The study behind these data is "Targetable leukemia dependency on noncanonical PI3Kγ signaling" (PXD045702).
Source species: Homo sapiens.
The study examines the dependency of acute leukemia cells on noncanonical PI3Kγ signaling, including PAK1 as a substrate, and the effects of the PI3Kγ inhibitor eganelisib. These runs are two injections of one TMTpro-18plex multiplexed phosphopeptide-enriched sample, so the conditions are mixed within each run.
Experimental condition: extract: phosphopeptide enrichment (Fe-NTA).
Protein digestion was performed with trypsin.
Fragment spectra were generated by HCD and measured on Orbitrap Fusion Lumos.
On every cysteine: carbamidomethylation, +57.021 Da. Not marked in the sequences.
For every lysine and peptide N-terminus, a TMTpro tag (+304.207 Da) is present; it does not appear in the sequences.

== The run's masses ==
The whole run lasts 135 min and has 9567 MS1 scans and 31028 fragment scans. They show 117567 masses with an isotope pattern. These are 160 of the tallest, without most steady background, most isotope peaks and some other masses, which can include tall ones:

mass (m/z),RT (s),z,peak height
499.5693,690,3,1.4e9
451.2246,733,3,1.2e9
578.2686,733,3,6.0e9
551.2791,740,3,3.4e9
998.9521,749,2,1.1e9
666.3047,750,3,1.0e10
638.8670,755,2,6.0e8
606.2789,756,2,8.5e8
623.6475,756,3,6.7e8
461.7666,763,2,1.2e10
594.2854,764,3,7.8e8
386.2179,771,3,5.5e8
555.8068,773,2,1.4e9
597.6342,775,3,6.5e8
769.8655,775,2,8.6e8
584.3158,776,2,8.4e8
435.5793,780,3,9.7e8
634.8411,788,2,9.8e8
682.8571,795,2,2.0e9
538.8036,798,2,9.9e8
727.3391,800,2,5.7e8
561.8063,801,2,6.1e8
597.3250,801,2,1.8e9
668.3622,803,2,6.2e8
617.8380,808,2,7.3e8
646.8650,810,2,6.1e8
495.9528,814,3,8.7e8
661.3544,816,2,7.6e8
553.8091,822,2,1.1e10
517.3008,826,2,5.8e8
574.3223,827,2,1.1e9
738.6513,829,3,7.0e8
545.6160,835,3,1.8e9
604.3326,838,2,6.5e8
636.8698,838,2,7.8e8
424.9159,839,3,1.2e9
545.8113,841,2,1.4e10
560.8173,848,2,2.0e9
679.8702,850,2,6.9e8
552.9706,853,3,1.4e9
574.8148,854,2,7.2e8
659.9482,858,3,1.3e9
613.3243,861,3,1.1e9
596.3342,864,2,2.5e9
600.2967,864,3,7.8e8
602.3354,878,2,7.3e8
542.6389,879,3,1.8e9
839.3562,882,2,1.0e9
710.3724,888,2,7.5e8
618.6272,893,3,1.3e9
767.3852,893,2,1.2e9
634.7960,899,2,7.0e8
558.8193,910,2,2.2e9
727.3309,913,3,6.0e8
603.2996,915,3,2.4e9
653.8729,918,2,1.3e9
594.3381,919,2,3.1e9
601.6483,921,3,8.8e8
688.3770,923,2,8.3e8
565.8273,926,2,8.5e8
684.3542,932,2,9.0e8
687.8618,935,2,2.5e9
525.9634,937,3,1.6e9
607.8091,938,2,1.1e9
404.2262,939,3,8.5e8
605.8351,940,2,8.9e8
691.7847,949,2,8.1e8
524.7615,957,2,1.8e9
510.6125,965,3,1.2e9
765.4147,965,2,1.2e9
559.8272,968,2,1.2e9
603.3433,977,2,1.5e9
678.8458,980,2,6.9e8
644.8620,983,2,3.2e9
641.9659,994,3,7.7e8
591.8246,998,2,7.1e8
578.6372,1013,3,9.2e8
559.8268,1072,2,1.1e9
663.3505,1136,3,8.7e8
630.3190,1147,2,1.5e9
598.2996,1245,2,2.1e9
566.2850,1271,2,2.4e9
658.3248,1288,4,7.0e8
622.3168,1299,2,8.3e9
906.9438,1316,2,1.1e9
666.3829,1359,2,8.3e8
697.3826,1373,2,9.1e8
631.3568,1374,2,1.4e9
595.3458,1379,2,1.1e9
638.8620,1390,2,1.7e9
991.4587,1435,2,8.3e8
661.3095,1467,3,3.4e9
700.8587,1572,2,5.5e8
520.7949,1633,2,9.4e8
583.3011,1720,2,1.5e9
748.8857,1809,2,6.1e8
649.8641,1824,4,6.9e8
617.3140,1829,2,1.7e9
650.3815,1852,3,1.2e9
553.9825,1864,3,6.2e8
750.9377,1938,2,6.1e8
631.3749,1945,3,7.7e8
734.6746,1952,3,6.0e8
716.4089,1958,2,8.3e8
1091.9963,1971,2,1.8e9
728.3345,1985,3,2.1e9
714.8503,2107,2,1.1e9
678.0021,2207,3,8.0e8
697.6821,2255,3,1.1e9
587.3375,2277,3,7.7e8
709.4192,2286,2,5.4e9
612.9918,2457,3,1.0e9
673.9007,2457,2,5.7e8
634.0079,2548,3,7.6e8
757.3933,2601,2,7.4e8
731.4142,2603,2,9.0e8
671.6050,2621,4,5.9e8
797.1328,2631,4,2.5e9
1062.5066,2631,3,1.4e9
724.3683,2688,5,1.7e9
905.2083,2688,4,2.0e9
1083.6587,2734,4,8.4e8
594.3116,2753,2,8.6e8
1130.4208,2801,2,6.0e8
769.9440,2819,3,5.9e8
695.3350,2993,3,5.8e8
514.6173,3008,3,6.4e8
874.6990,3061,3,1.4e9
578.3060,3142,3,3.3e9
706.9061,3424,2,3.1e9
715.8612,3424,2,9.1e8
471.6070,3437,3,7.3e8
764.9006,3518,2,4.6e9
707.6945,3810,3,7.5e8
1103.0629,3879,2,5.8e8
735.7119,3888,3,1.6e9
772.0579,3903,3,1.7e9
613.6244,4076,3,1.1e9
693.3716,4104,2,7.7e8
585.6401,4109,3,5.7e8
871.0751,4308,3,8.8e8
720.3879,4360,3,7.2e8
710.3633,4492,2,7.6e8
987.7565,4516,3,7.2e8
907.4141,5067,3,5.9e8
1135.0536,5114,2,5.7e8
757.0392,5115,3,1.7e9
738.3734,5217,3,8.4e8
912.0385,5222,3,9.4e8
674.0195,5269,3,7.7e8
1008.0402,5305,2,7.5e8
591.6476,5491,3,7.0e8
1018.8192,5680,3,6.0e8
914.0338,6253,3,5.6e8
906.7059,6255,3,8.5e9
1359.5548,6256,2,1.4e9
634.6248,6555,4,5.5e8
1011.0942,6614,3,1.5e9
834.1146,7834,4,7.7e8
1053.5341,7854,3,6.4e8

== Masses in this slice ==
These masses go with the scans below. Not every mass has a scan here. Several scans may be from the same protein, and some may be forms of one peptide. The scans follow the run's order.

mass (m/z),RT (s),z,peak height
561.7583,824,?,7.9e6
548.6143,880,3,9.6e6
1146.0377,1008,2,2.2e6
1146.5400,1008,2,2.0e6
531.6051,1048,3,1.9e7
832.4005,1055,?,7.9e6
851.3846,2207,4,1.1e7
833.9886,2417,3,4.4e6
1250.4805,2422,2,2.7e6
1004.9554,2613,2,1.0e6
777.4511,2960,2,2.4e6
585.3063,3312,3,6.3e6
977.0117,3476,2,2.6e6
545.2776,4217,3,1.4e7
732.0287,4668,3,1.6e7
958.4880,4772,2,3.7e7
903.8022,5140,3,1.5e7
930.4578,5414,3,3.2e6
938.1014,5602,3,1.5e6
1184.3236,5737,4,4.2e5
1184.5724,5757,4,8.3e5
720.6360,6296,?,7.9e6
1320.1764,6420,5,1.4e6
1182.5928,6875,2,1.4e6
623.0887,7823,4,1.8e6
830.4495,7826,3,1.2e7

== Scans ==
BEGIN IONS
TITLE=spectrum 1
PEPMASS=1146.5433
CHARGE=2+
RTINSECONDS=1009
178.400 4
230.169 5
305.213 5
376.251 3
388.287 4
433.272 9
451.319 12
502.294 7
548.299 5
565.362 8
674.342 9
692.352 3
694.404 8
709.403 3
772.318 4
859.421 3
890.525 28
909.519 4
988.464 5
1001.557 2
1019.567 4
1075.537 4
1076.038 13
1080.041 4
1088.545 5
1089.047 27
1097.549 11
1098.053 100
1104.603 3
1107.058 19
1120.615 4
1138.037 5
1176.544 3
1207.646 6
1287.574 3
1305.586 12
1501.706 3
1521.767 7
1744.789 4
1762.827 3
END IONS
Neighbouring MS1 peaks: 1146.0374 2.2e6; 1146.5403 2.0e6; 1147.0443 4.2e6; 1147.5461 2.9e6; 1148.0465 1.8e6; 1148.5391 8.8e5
Potential peptides:
#1 AGDTS[Phospho]DQEGHSLEEK as its M+1 isotope 45%
#2 AGDT[Phospho]SDQEGHSLEEK as its M+1 isotope 20%
The peaks do not settle the modification site.
Peak annotations for the leading candidate:
| m/z | ion |
|---|---|
| 305.213 | whole tag |
| 376.251 | b1 |
| 433.272 | b2 |
| 451.319 | y1 |
| 548.299 | b3 |
| 709.403 | y3 |
| 909.519 | y5 |

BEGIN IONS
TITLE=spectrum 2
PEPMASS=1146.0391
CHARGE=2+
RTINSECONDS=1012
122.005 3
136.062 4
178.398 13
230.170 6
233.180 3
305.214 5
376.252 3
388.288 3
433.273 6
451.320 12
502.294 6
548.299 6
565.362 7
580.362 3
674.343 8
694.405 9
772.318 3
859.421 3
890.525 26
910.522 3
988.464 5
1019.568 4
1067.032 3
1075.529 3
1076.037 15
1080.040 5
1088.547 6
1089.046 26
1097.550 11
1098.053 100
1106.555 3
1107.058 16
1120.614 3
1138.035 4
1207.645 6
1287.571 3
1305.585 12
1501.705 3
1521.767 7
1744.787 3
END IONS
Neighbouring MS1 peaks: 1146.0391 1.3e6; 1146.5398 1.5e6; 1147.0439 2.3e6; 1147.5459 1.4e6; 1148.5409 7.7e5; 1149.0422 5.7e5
Potential peptides:
#1 AGDTS[Phospho]DQEGHSLEEK 35%
#2 AGDTSDQEGHS[Phospho]LEEK 35%
#3 AGDT[Phospho]SDQEGHSLEEK 20%
The peaks do not settle the modification site.
Peak annotations for the leading candidate:
| m/z | ion |
|---|---|
| 305.214 | whole tag |
| 376.252 | b1 |
| 433.273 | b2 |
| 451.320 | y1 |
| 548.299 | b3 |
| 580.362 | y2 |

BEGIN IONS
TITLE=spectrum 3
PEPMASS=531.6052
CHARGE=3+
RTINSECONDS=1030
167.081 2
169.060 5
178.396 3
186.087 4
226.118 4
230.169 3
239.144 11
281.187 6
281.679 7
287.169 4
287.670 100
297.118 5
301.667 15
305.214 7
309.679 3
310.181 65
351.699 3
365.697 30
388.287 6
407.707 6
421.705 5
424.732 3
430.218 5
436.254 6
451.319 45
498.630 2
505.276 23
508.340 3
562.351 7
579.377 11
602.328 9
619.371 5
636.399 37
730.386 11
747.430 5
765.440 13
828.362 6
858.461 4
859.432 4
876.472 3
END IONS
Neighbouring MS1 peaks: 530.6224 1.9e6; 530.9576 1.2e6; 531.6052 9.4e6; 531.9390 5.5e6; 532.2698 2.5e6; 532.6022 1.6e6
Potential peptides:
#1 MS[Phospho]PQEGQK 99%
Peak annotations:
| m/z | ion |
|---|---|
| 281.679 | y2-NH3²⁺ |
| 305.214 | whole tag |
| 436.254 | b1 |
| 451.319 | y1 |
| 505.276 | b2-H3PO4 |
| 562.351 | y2-NH3 |
| 579.377 | y2 |
| 602.328 | b3-H3PO4 |
| 619.371 | y3-NH3 |
| 636.399 | y3 |
| 730.386 | b4-H3PO4 |
| 747.430 | y4-H2O |
| 765.440 | y4 |
| 828.362 | b4 |
| 859.432 | b5-H3PO4 |
| 876.472 | y5-NH3 |

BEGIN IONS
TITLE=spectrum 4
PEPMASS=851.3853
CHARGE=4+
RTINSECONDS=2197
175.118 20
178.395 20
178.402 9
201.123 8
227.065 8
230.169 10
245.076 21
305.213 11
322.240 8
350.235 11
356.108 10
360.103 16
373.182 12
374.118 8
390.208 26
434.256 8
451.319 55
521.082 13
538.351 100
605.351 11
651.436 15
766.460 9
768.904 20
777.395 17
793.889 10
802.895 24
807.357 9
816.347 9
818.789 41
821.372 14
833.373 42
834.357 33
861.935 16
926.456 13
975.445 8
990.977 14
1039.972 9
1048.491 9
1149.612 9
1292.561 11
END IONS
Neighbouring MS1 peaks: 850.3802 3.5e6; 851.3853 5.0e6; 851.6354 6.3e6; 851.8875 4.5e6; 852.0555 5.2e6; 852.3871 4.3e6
Potential peptides: unknown

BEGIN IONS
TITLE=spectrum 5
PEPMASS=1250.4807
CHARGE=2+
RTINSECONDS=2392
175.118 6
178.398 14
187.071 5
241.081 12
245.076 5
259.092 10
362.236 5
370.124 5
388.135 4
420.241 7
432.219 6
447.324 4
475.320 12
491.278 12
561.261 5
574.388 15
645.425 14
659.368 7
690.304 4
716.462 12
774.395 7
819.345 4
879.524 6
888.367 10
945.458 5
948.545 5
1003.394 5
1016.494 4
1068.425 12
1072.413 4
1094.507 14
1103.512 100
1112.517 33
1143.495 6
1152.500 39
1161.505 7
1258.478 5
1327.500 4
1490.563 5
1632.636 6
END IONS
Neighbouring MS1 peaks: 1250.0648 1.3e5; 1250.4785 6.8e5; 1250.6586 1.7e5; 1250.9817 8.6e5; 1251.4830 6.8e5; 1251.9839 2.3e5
Potential peptides:
#1 GLVAAYS[Phospho]GES[Phospho]DS[Phospho]EEEQER 98%
Peak annotations:
| m/z | ion |
|---|---|
| 175.118 | y1 |
| 362.236 | b1 |
| 370.124 | int. EEE-H2O |
| 388.135 | int. EEE |
| 432.219 | y3 |
| 447.324 | a2 |
| 475.320 | b2 |
| 561.261 | y4 |
| 574.388 | b3 |
| 645.425 | b4 |
| 690.304 | y5 |
| 716.462 | b5 |
| 819.345 | y6 |
| 879.524 | b6 |
| 888.367 | y7-H3PO4 |
| 948.545 | b7-H3PO4 |
| 1003.394 | y8-H3PO4 |

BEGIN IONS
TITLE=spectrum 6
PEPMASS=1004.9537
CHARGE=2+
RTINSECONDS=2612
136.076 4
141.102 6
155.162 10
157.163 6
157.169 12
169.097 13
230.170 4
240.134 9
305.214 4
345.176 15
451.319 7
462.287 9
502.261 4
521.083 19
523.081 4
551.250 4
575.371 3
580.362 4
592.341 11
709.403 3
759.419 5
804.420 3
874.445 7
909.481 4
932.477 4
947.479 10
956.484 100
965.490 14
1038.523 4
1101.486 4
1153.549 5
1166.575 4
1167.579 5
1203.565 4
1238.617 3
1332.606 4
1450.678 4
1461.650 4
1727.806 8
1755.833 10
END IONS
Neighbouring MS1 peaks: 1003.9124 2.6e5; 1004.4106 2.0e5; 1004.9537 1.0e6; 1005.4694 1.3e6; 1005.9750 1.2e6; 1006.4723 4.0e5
Potential peptides:
#1 AS[Phospho]FPDQAYANSQPAAS 90%
Peak annotations:
| m/z | ion |
|---|---|
| 136.076 | Imm-Y |
| 305.214 | whole tag |
| 345.176 | y4 |
| 592.341 | b3-H3PO4 |
| 804.420 | b5-H3PO4 |
| 932.477 | b6-H3PO4 |
| 1101.486 | b7 |
| 1166.575 | b8-H3PO4 |
| 1167.579 | b8-H3PO4 iso1 |

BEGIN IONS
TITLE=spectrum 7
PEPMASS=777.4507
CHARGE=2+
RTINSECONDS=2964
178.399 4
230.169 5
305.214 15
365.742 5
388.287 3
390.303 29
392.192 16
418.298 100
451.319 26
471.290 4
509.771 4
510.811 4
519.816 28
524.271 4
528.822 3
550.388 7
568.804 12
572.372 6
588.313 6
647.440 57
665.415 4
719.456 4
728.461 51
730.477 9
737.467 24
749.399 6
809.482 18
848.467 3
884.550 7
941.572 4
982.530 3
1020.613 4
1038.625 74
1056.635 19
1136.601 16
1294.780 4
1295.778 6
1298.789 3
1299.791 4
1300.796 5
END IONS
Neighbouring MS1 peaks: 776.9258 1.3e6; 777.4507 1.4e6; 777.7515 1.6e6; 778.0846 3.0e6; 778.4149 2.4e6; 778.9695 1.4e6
Potential peptides:
#1 IPGPGT[Phospho]PVK 99%
Peak annotations:
| m/z | ion |
|---|---|
| 305.214 | whole tag |
| 365.742 | y4-H3PO4²⁺ |
| 390.303 | a1 |
| 418.298 | b1 |
| 451.319 | y1 |
| 471.290 | y7-H3PO4²⁺ |
| 519.816 | y8-H3PO4²⁺ |
| 550.388 | y2 |
| 568.804 | y8²⁺ |
| 572.372 | b3 |
| 647.440 | y3 |
| 728.461 | parent-H3PO4²⁺ |
| 730.477 | y4-H3PO4 |
| 809.482 | b6-H3PO4 |
| 884.550 | y6-H3PO4 |
| 941.572 | y7-H3PO4 |
| 982.530 | y6 |
| 1038.625 | y8-H3PO4 |
| 1136.601 | y8 |

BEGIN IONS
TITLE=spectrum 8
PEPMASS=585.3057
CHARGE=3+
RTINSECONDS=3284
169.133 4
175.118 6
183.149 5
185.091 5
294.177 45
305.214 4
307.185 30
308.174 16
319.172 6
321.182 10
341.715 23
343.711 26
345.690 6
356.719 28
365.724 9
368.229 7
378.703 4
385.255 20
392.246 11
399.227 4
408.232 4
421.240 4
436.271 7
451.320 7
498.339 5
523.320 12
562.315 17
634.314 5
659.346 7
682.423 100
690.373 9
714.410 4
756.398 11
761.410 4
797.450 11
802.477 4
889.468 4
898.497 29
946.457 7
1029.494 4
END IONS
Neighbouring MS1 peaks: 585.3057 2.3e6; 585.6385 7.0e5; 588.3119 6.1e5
Potential peptides:
#1 STS[Phospho]PVTDPSIPIR 90%
#2 ST[Phospho]SPVTDPSIPIR 10%
The peaks do not settle the modification site.
Peak annotations for the leading candidate:
| m/z | ion |
|---|---|
| 175.118 | y1 |
| 185.091 | int. PS |
| 305.214 | whole tag |
| 341.715 | y6²⁺ |
| 368.229 | y3-NH3 |
| 385.255 | y3 |
| 392.246 | b1 |
| 399.227 | y7²⁺ |
| 498.339 | y4 |
| 562.315 | b3-H3PO4 |
| 682.423 | y6 |
| 797.450 | y7 |
| 898.497 | y8 |

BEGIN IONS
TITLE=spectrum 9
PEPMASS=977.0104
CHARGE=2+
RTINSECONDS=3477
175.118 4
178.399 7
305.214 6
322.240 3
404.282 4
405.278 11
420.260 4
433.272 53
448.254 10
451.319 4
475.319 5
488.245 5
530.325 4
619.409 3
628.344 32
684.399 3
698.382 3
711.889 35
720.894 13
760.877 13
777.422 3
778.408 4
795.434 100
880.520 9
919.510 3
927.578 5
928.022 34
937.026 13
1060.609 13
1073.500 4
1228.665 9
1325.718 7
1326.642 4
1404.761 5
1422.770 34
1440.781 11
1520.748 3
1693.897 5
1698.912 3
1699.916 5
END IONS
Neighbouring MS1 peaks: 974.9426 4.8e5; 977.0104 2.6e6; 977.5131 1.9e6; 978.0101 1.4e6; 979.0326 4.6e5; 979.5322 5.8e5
Potential peptides:
#1 QPPGPVPT[Phospho]PPLPSER 99%
Peak annotations:
| m/z | ion |
|---|---|
| 175.118 | y1 |
| 305.214 | whole tag |
| 405.278 | a1 |
| 433.272 | b1 |
| 448.254 | int. PPGPV |
| 488.245 | y4 |
| 530.325 | b2 |
| 684.399 | b4 |
| 698.382 | y6 |
| 711.889 | y14-H3PO4²⁺ |
| 760.877 | y14²⁺ |
| 777.422 | y7-H2O |
| 778.408 | y7-NH3 |
| 795.434 | y7 |
| 880.520 | b6 |
| 928.022 | parent-H3PO4²⁺ |
| 1060.609 | b8-H3PO4 |
| 1073.500 | y9 |
| 1228.665 | y12-H3PO4 |
| 1325.718 | y13-H3PO4 |
| 1326.642 | y12 |
| 1422.770 | y14-H3PO4 |
| 1520.748 | y14 |

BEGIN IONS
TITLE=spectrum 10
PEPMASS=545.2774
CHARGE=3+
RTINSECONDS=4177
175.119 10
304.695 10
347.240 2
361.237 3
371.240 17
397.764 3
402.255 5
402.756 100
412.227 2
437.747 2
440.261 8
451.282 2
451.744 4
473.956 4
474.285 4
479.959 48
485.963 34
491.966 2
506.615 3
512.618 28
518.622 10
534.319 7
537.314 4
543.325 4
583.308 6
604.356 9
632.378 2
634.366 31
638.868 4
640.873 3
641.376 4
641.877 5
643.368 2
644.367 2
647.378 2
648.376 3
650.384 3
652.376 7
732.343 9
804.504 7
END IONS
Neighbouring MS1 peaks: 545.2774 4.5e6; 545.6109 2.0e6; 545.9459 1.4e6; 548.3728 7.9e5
Potential peptides:
#1 FRLT[Phospho]PPS[Phospho]PVR 99%
Peak annotations:
| m/z | ion |
|---|---|
| 175.119 | y1 |
| 304.695 | b2²⁺ |
| 361.237 | b3²⁺ |
| 371.240 | y3 |
| 402.756 | b4-H3PO4²⁺ |
| 440.261 | y4-H3PO4 |
| 451.282 | b5-H3PO4²⁺ |
| 451.744 | b4²⁺ |
| 512.618 | parent-H3PO4³⁺ |
| 537.314 | y5-H3PO4 |
| 583.308 | b7-H3PO4²⁺ |
| 634.366 | y6-H3PO4 |
| 732.343 | y6 |
| 804.504 | b4-H3PO4 |

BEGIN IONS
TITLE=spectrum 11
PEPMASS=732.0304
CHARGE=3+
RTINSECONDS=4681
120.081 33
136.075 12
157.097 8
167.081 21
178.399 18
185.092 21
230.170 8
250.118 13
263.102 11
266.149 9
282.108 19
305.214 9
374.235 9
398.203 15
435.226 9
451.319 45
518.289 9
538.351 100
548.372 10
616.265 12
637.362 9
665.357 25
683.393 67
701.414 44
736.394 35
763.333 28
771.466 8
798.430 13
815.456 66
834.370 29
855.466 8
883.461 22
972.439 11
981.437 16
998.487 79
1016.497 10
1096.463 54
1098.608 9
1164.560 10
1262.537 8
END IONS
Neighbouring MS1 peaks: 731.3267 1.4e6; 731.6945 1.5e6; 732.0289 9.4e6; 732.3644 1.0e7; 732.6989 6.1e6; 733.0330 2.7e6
Potential peptides:
#1 S[Phospho]SGFAFDPSVNYSK 85%
#2 SS[Phospho]GFAFDPSVNYSK 15%
The peaks do not settle the modification site.
Peak annotations for the leading candidate:
| m/z | ion |
|---|---|
| 120.081 | Imm-F |
| 136.075 | Imm-Y |
| 157.097 | int. PS-CO |
| 167.081 | int. PS-H2O |
| 185.092 | int. PS |
| 263.102 | int. FD |
| 305.214 | whole tag |
| 398.203 | int. PSVN |
| 451.319 | y1 |
| 518.289 | b3-H3PO4 |
| 538.351 | y2 |
| 616.265 | b3 |
| 665.357 | b4-H3PO4 |
| 701.414 | y3 |
| 736.394 | b5-H3PO4 |
| 763.333 | b4 |
| 798.430 | y4-NH3 |
| 815.456 | y4 |
| 834.370 | b5 |
| 883.461 | b6-H3PO4 |
| 981.437 | b6 |
| 998.487 | b7-H3PO4 |
| 1096.463 | b7 |
| 1098.608 | y7 |
| 1262.537 | b9-H2O |

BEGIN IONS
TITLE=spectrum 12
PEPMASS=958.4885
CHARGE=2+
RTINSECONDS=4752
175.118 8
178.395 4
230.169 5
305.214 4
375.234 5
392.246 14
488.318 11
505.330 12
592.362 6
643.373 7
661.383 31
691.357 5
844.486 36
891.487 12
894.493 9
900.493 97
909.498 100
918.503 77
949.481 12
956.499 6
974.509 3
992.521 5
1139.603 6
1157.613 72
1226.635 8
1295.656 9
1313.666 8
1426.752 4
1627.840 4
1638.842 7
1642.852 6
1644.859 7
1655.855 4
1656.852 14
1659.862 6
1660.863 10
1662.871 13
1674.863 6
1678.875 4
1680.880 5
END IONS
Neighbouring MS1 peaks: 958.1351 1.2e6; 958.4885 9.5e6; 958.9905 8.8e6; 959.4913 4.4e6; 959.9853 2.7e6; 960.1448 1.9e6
Potential peptides:
#1 SLSS[Phospho]PTDNLELSLR 99%
Peak annotations:
| m/z | ion |
|---|---|
| 175.118 | y1 |
| 305.214 | whole tag |
| 375.234 | y3 |
| 392.246 | b1 |
| 488.318 | y4 |
| 505.330 | b2 |
| 592.362 | b3 |
| 661.383 | b4-H3PO4 |
| 844.486 | y7 |
| 909.498 | parent-H3PO4²⁺ |
| 949.481 | parent-H2O²⁺ |
| 974.509 | b7-H3PO4 |
| 1139.603 | y10-H2O |
| 1157.613 | y10 |
| 1226.635 | y11-H3PO4 |
| 1313.666 | y12-H3PO4 |
| 1426.752 | y13-H3PO4 |

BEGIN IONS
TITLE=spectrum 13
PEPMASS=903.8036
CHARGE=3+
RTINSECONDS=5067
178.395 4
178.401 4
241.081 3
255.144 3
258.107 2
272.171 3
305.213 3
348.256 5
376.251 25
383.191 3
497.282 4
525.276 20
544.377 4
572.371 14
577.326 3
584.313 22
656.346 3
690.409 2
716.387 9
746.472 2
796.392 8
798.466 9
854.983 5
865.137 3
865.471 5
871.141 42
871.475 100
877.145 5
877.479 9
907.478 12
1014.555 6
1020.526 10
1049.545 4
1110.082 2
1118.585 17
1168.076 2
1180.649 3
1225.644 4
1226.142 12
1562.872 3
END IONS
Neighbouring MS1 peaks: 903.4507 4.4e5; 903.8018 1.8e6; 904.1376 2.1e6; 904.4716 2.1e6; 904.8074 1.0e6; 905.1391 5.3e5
Potential peptides:
#1 APVPEPGLDLSLS[Phospho]PRPDSPQPR 65%
#2 APVPEPGLDLS[Phospho]LSPRPDSPQPR 20%
The peaks do not settle the modification site.
Peak annotations for the leading candidate:
| m/z | ion |
|---|---|
| 255.144 | y2-NH3 |
| 272.171 | y2 |
| 305.213 | whole tag |
| 348.256 | a1 |
| 376.251 | b1 |
| 383.191 | int. PGLD |
| 497.282 | y4 |
| 525.276 | y9²⁺ |
| 544.377 | a3 |
| 572.371 | b3 |
| 584.313 | y5 |
| 716.387 | y13-H3PO4²⁺ |
| 796.392 | y7 |
| 798.466 | b5 |
| 871.141 | parent-H3PO4³⁺ |
| 871.475 | parent-H3PO4³⁺ iso1 |
| 907.478 | y17-H3PO4²⁺ |
| 1014.555 | b17-H3PO4²⁺ |
| 1020.526 | y19-H3PO4²⁺ |
| 1049.545 | y9 |
| 1180.649 | b9 |
| 1562.872 | b13-H3PO4 |

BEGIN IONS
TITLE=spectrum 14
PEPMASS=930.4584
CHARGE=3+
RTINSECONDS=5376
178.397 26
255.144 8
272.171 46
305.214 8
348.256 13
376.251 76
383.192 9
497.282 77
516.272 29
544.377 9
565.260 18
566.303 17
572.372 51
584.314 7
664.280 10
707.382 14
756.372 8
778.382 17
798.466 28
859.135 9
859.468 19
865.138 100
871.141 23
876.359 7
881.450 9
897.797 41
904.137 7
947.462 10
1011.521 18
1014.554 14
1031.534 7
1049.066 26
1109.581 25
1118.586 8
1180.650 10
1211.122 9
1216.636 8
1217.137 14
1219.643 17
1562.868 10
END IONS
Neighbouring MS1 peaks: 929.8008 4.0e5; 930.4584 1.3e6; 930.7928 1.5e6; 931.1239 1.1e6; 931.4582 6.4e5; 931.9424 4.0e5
Potential peptides:
#1 APVPEPGLDLSLS[Phospho]PRPDS[Phospho]PQPR 80%
#2 APVPEPGLDLS[Phospho]LSPRPDS[Phospho]PQPR 10%
The peaks do not settle the modification site.
Peak annotations for the leading candidate:
| m/z | ion |
|---|---|
| 255.144 | y2-NH3 |
| 272.171 | y2 |
| 305.214 | whole tag |
| 348.256 | a1 |
| 376.251 | b1 |
| 383.192 | int. PGLD |
| 497.282 | y4 |
| 516.272 | y9-H3PO4²⁺ |
| 544.377 | a3 |
| 565.260 | y9²⁺ |
| 566.303 | y5-H3PO4 |
| 572.372 | b3 |
| 664.280 | y5 |
| 756.372 | y13-H3PO4²⁺ |
| 778.382 | y7-H3PO4 |
| 798.466 | b5 |
| 876.359 | y7 |
| 897.797 | parent-H3PO4³⁺ |
| 947.462 | y17-H3PO4²⁺ |
| 1014.554 | b17-H3PO4²⁺ |
| 1031.534 | y9-H3PO4 |
| 1180.650 | b9 |
| 1562.868 | b13-H3PO4 |

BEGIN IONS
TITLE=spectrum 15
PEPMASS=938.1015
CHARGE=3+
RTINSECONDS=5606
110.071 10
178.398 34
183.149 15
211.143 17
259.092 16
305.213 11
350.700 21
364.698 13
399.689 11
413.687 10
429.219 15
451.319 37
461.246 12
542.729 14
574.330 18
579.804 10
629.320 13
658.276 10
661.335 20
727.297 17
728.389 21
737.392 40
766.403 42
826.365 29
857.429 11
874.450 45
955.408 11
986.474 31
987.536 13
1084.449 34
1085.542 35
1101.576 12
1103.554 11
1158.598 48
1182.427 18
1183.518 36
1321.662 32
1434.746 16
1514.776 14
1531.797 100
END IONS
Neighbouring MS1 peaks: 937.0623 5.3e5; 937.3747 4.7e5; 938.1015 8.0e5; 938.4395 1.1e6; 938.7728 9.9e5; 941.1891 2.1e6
Potential peptides:
#1 S[Phospho]GES[Phospho]VEEVPLYGNLHYLQTGR 99%
Peak annotations:
| m/z | ion |
|---|---|
| 110.071 | Imm-H |
| 183.149 | int. PL-CO |
| 211.143 | int. PL |
| 259.092 | int. EE |
| 305.213 | whole tag |
| 429.219 | y7-NH3²⁺ |
| 461.246 | y4 |
| 574.330 | y5 |
| 579.804 | y10²⁺ |
| 658.276 | b3 |
| 661.335 | y11²⁺ |
| 727.297 | b4-H3PO4 |
| 737.392 | y6 |
| 766.403 | y13²⁺ |
| 826.365 | b5-H3PO4 |
| 857.429 | y7-NH3 |
| 874.450 | y7 |
| 955.408 | b6-H3PO4 |
| 987.536 | y8 |
| 1084.449 | b7-H3PO4 |
| 1101.576 | y9 |
| 1158.598 | y10 |
| 1182.427 | b7 |
| 1183.518 | b8-H3PO4 |
| 1321.662 | y11 |
| 1434.746 | y12 |
| 1514.776 | y13-NH3 |
| 1531.797 | y13 |

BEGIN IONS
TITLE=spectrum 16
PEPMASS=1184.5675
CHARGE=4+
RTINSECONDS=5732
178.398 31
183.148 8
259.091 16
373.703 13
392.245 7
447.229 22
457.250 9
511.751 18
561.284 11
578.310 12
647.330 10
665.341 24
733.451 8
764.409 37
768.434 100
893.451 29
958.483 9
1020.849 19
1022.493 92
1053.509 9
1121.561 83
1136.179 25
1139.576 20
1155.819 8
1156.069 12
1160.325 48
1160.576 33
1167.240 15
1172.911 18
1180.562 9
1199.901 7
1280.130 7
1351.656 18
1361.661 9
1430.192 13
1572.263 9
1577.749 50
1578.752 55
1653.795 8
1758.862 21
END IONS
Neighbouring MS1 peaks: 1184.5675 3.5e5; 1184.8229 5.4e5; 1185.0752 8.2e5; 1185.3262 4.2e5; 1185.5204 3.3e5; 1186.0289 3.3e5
Potential peptides:
#1 SGESVEEVPLYGNLHYLQT[Phospho]GRLSQ[Deamidated]DPEPDQQDPTLGGPAR 40%
#2 SGESVEEVPLYGNLHYLQ[Deamidated]T[Phospho]GRLSQDPEPDQQDPTLGGPAR 35%
#3 SGESVEEVPLYGN[Deamidated]LHYLQT[Phospho]GRLSQDPEPDQQDPTLGGPAR 10%
Peak annotations for the leading candidate:
| m/z | ion |
|---|---|
| 259.091 | int. EE |
| 392.245 | b1 |
| 457.250 | y5 |
| 561.284 | y11-H2O²⁺ |
| 578.310 | b3 |
| 647.330 | b4-H2O |
| 665.341 | b4 |
| 764.409 | b5 |
| 768.434 | y8 |
| 893.451 | b6 |
| 958.483 | b15²⁺ |
| 1022.493 | b7 |
| 1053.509 | b25³⁺ |
| 1121.561 | b8 |
| 1139.576 | y11 |
| 1280.130 | y24-H3PO4²⁺ |
| 1351.656 | y13 |
| 1361.661 | y25-H3PO4²⁺ |
| 1430.192 | y26-H3PO4²⁺ |
| 1572.263 | y29-H3PO4²⁺ |
| 1577.749 | y15 |
| 1578.752 | y15 iso1 |
| 1653.795 | y30-H3PO4²⁺ |
| 1758.862 | y32-H3PO4²⁺ |

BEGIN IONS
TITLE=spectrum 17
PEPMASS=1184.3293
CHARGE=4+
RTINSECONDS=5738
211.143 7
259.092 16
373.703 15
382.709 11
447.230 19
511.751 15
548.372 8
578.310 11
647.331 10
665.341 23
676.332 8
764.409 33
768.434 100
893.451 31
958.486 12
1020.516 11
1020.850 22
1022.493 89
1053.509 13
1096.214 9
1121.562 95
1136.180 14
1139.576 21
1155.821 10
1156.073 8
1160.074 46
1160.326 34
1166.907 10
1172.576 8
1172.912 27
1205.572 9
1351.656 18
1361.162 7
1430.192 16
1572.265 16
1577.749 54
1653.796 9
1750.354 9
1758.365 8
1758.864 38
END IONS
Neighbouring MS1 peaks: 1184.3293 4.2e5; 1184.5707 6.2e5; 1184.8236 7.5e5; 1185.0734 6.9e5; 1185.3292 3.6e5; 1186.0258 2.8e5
Potential peptides:
#1 SGESVEEVPLYGNLHYLQTGRLS[Phospho]QDPEPDQQDPTLGGPAR 60%
#2 SGESVEEVPLYGNLHYLQT[Phospho]GRLSQDPEPDQQDPTLGGPAR 25%
The peaks do not settle the modification site.
Peak annotations for the leading candidate:
| m/z | ion |
|---|---|
| 211.143 | int. PL |
| 259.092 | int. EE |
| 578.310 | b3 |
| 647.331 | b4-H2O |
| 665.341 | b4 |
| 676.332 | y13²⁺ |
| 764.409 | b5 |
| 768.434 | y8 |
| 893.451 | b6 |
| 958.486 | b15²⁺ |
| 1022.493 | b7 |
| 1121.562 | b8 |
| 1139.576 | y11 |
| 1351.656 | y13 |
| 1361.162 | y25-H3PO4²⁺ |
| 1577.749 | y15 |
| 1758.365 | y32-H3PO4²⁺ |

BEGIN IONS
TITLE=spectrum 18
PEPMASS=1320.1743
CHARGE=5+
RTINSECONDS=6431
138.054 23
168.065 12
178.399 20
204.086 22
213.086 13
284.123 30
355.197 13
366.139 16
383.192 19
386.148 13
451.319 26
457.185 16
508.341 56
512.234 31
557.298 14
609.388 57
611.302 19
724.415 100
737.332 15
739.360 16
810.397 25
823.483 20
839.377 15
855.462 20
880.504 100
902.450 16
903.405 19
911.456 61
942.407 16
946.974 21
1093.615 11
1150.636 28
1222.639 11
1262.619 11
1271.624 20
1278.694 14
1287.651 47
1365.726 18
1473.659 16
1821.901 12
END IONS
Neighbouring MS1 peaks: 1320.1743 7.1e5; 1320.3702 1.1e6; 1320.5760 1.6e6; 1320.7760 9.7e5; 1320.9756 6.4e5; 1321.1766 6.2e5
Potential peptides: unassigned

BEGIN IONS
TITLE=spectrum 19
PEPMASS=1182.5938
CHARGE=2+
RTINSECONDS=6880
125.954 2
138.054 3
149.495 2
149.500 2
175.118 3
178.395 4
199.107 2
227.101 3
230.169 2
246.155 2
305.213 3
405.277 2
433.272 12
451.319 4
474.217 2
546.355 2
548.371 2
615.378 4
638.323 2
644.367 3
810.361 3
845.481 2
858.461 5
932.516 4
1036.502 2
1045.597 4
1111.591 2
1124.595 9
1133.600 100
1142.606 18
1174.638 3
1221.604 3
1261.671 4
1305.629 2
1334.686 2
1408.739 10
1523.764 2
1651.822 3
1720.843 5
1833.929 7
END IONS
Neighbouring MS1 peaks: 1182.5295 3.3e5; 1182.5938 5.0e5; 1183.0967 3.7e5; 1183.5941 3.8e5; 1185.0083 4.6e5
Potential peptides:
#1 QIS[Phospho]QDFSELSTQLTGVAR 99%
Peak annotations:
| m/z | ion |
|---|---|
| 175.118 | y1 |
| 246.155 | y2 |
| 305.213 | whole tag |
| 405.277 | a1 |
| 433.272 | b1 |
| 546.355 | b2 |
| 615.378 | b3-H3PO4 |
| 845.481 | y8 |
| 858.461 | b5-H3PO4 |
| 932.516 | y9 |
| 1045.597 | y10 |
| 1133.600 | parent-H3PO4²⁺ |
| 1174.638 | y11 |
| 1221.604 | b8-H3PO4 |
| 1261.671 | y12 |
| 1334.686 | b9-H3PO4 |
| 1408.739 | y13 |
| 1523.764 | y14 |
| 1651.822 | y15 |
| 1720.843 | y16-H3PO4 |
| 1833.929 | y17-H3PO4 |

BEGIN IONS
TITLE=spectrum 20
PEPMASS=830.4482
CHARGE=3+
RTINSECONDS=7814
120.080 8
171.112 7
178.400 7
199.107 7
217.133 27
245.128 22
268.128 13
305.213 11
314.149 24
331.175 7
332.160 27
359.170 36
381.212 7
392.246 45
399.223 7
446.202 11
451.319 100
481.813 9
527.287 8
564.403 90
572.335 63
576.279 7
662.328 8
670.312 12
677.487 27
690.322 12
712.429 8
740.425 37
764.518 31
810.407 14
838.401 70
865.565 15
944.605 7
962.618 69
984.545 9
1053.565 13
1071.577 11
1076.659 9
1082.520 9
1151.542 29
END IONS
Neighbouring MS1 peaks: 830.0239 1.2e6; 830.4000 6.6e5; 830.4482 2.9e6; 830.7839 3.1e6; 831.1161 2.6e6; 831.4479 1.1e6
Potential peptides:
#1 SPT[Phospho]PAPFSPFNPTSLIK 98%
Peak annotations:
| m/z | ion |
|---|---|
| 120.080 | Imm-F |
| 171.112 | int. PT-CO |
| 199.107 | int. PT |
| 217.133 | int. PF-CO |
| 245.128 | int. PF |
| 305.213 | whole tag |
| 314.149 | int. PFS-H2O |
| 332.160 | int. PFS |
| 359.170 | int. PFN |
| 392.246 | b1 |
| 399.223 | int. PTSL |
| 446.202 | int. SPFN |
| 451.319 | y1 |
| 481.813 | y6²⁺ |
| 564.403 | y2 |
| 572.335 | b3-H3PO4 |
| 576.279 | int. PFSPF |
| 670.312 | b3 |
| 677.487 | y3 |
| 690.322 | int. PFSPFN |
| 740.425 | b5-H3PO4 |
| 764.518 | y4 |
| 810.407 | a5 |
| 838.401 | b5 |
| 865.565 | y5 |
| 944.605 | y6-H2O |
| 962.618 | y6 |
| 984.545 | b7-H3PO4 |
| 1071.577 | b8-H3PO4 |
| 1076.659 | y7 |
| 1082.520 | b7 |
| 1151.542 | b8-H2O |

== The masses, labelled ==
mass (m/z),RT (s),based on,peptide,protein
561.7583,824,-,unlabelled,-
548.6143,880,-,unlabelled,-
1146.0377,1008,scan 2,AGDTS[Phospho]DQEGHSLEEK (site uncertain),ELF4
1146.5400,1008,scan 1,AGDTS[Phospho]DQEGHSLEEK as its M+1 isotope (only a guess),"ELF4, if the peptide is right"
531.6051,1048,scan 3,MS[Phospho]PQEGQK,TRIM22
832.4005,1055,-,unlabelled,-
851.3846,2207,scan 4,unlabelled,-
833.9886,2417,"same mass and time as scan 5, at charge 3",GLVAAYS[Phospho]GES[Phospho]DS[Phospho]EEEQER,RBM10
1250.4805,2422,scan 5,GLVAAYS[Phospho]GES[Phospho]DS[Phospho]EEEQER,RBM10
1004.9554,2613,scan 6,AS[Phospho]FPDQAYANSQPAAS,SIT1
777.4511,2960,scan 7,IPGPGT[Phospho]PVK,SIT1
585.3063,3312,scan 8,STS[Phospho]PVTDPSIPIR (site uncertain),ELF4
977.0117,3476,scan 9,QPPGPVPT[Phospho]PPLPSER,GIT1
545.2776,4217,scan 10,FRLT[Phospho]PPS[Phospho]PVR,PPP1R35
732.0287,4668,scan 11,S[Phospho]SGFAFDPSVNYSK (site uncertain),TRIM22
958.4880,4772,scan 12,SLSS[Phospho]PTDNLELSLR,GIT1
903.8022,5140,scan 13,APVPEPGLDLSLS[Phospho]PRPDSPQPR (site uncertain),PPP1R35
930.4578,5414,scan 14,APVPEPGLDLSLS[Phospho]PRPDS[Phospho]PQPR (site uncertain),PPP1R35
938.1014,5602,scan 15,S[Phospho]GES[Phospho]VEEVPLYGNLHYLQTGR,SIT1
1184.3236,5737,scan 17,SGESVEEVPLYGNLHYLQTGRLS[Phospho]QDPEPDQQDPTLGGPAR (site uncertain),SIT1
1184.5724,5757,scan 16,SGESVEEVPLYGNLHYLQT[Phospho]GRLSQ[Deamidated]DPEPDQQDPTLGGPAR (uncertain),SIT1
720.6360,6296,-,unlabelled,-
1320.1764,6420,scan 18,unlabelled,-
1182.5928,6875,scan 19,QIS[Phospho]QDFSELSTQLTGVAR,MON1A
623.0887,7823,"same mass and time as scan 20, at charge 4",SPT[Phospho]PAPFSPFNPTSLIK,ELF4
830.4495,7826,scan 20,SPT[Phospho]PAPFSPFNPTSLIK,ELF4

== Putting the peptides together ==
- Scans 2, 8 and 20: 3 peptides of ETS-related transcription factor Elf-4 (ELF4, Q99607). These scans cover residues 147-161, 186-198 and 641-657 of its 663 residues. Scan 1 may belong here too.
- Scans 3 and 11: 2 peptides of E3 ubiquitin-protein ligase TRIM22 (TRIM22, Q8IYM9). These scans cover residues 86-93 and 383-396 of its 498 residues.
- Scans 6, 7, 15, 16 and 17: 4 peptides of Signaling threshold-regulating transmembrane adapter 1 (SIT1, Q9Y3P8). These scans cover residues 80-119, 139-147 and 181-196 of its 196 residues.
- Scans 9 and 12: 2 peptides of ARF GTPase-activating protein GIT1 (GIT1, Q9Y2X7). These scans cover residues 359-372 and 473-487 of its 761 residues.
- Scans 10, 13 and 14: 2 peptides of Protein phosphatase 1 regulatory subunit 35 (PPP1R35, Q8TAP8). These scans cover residues 35-56 and 81-90 of its 253 residues.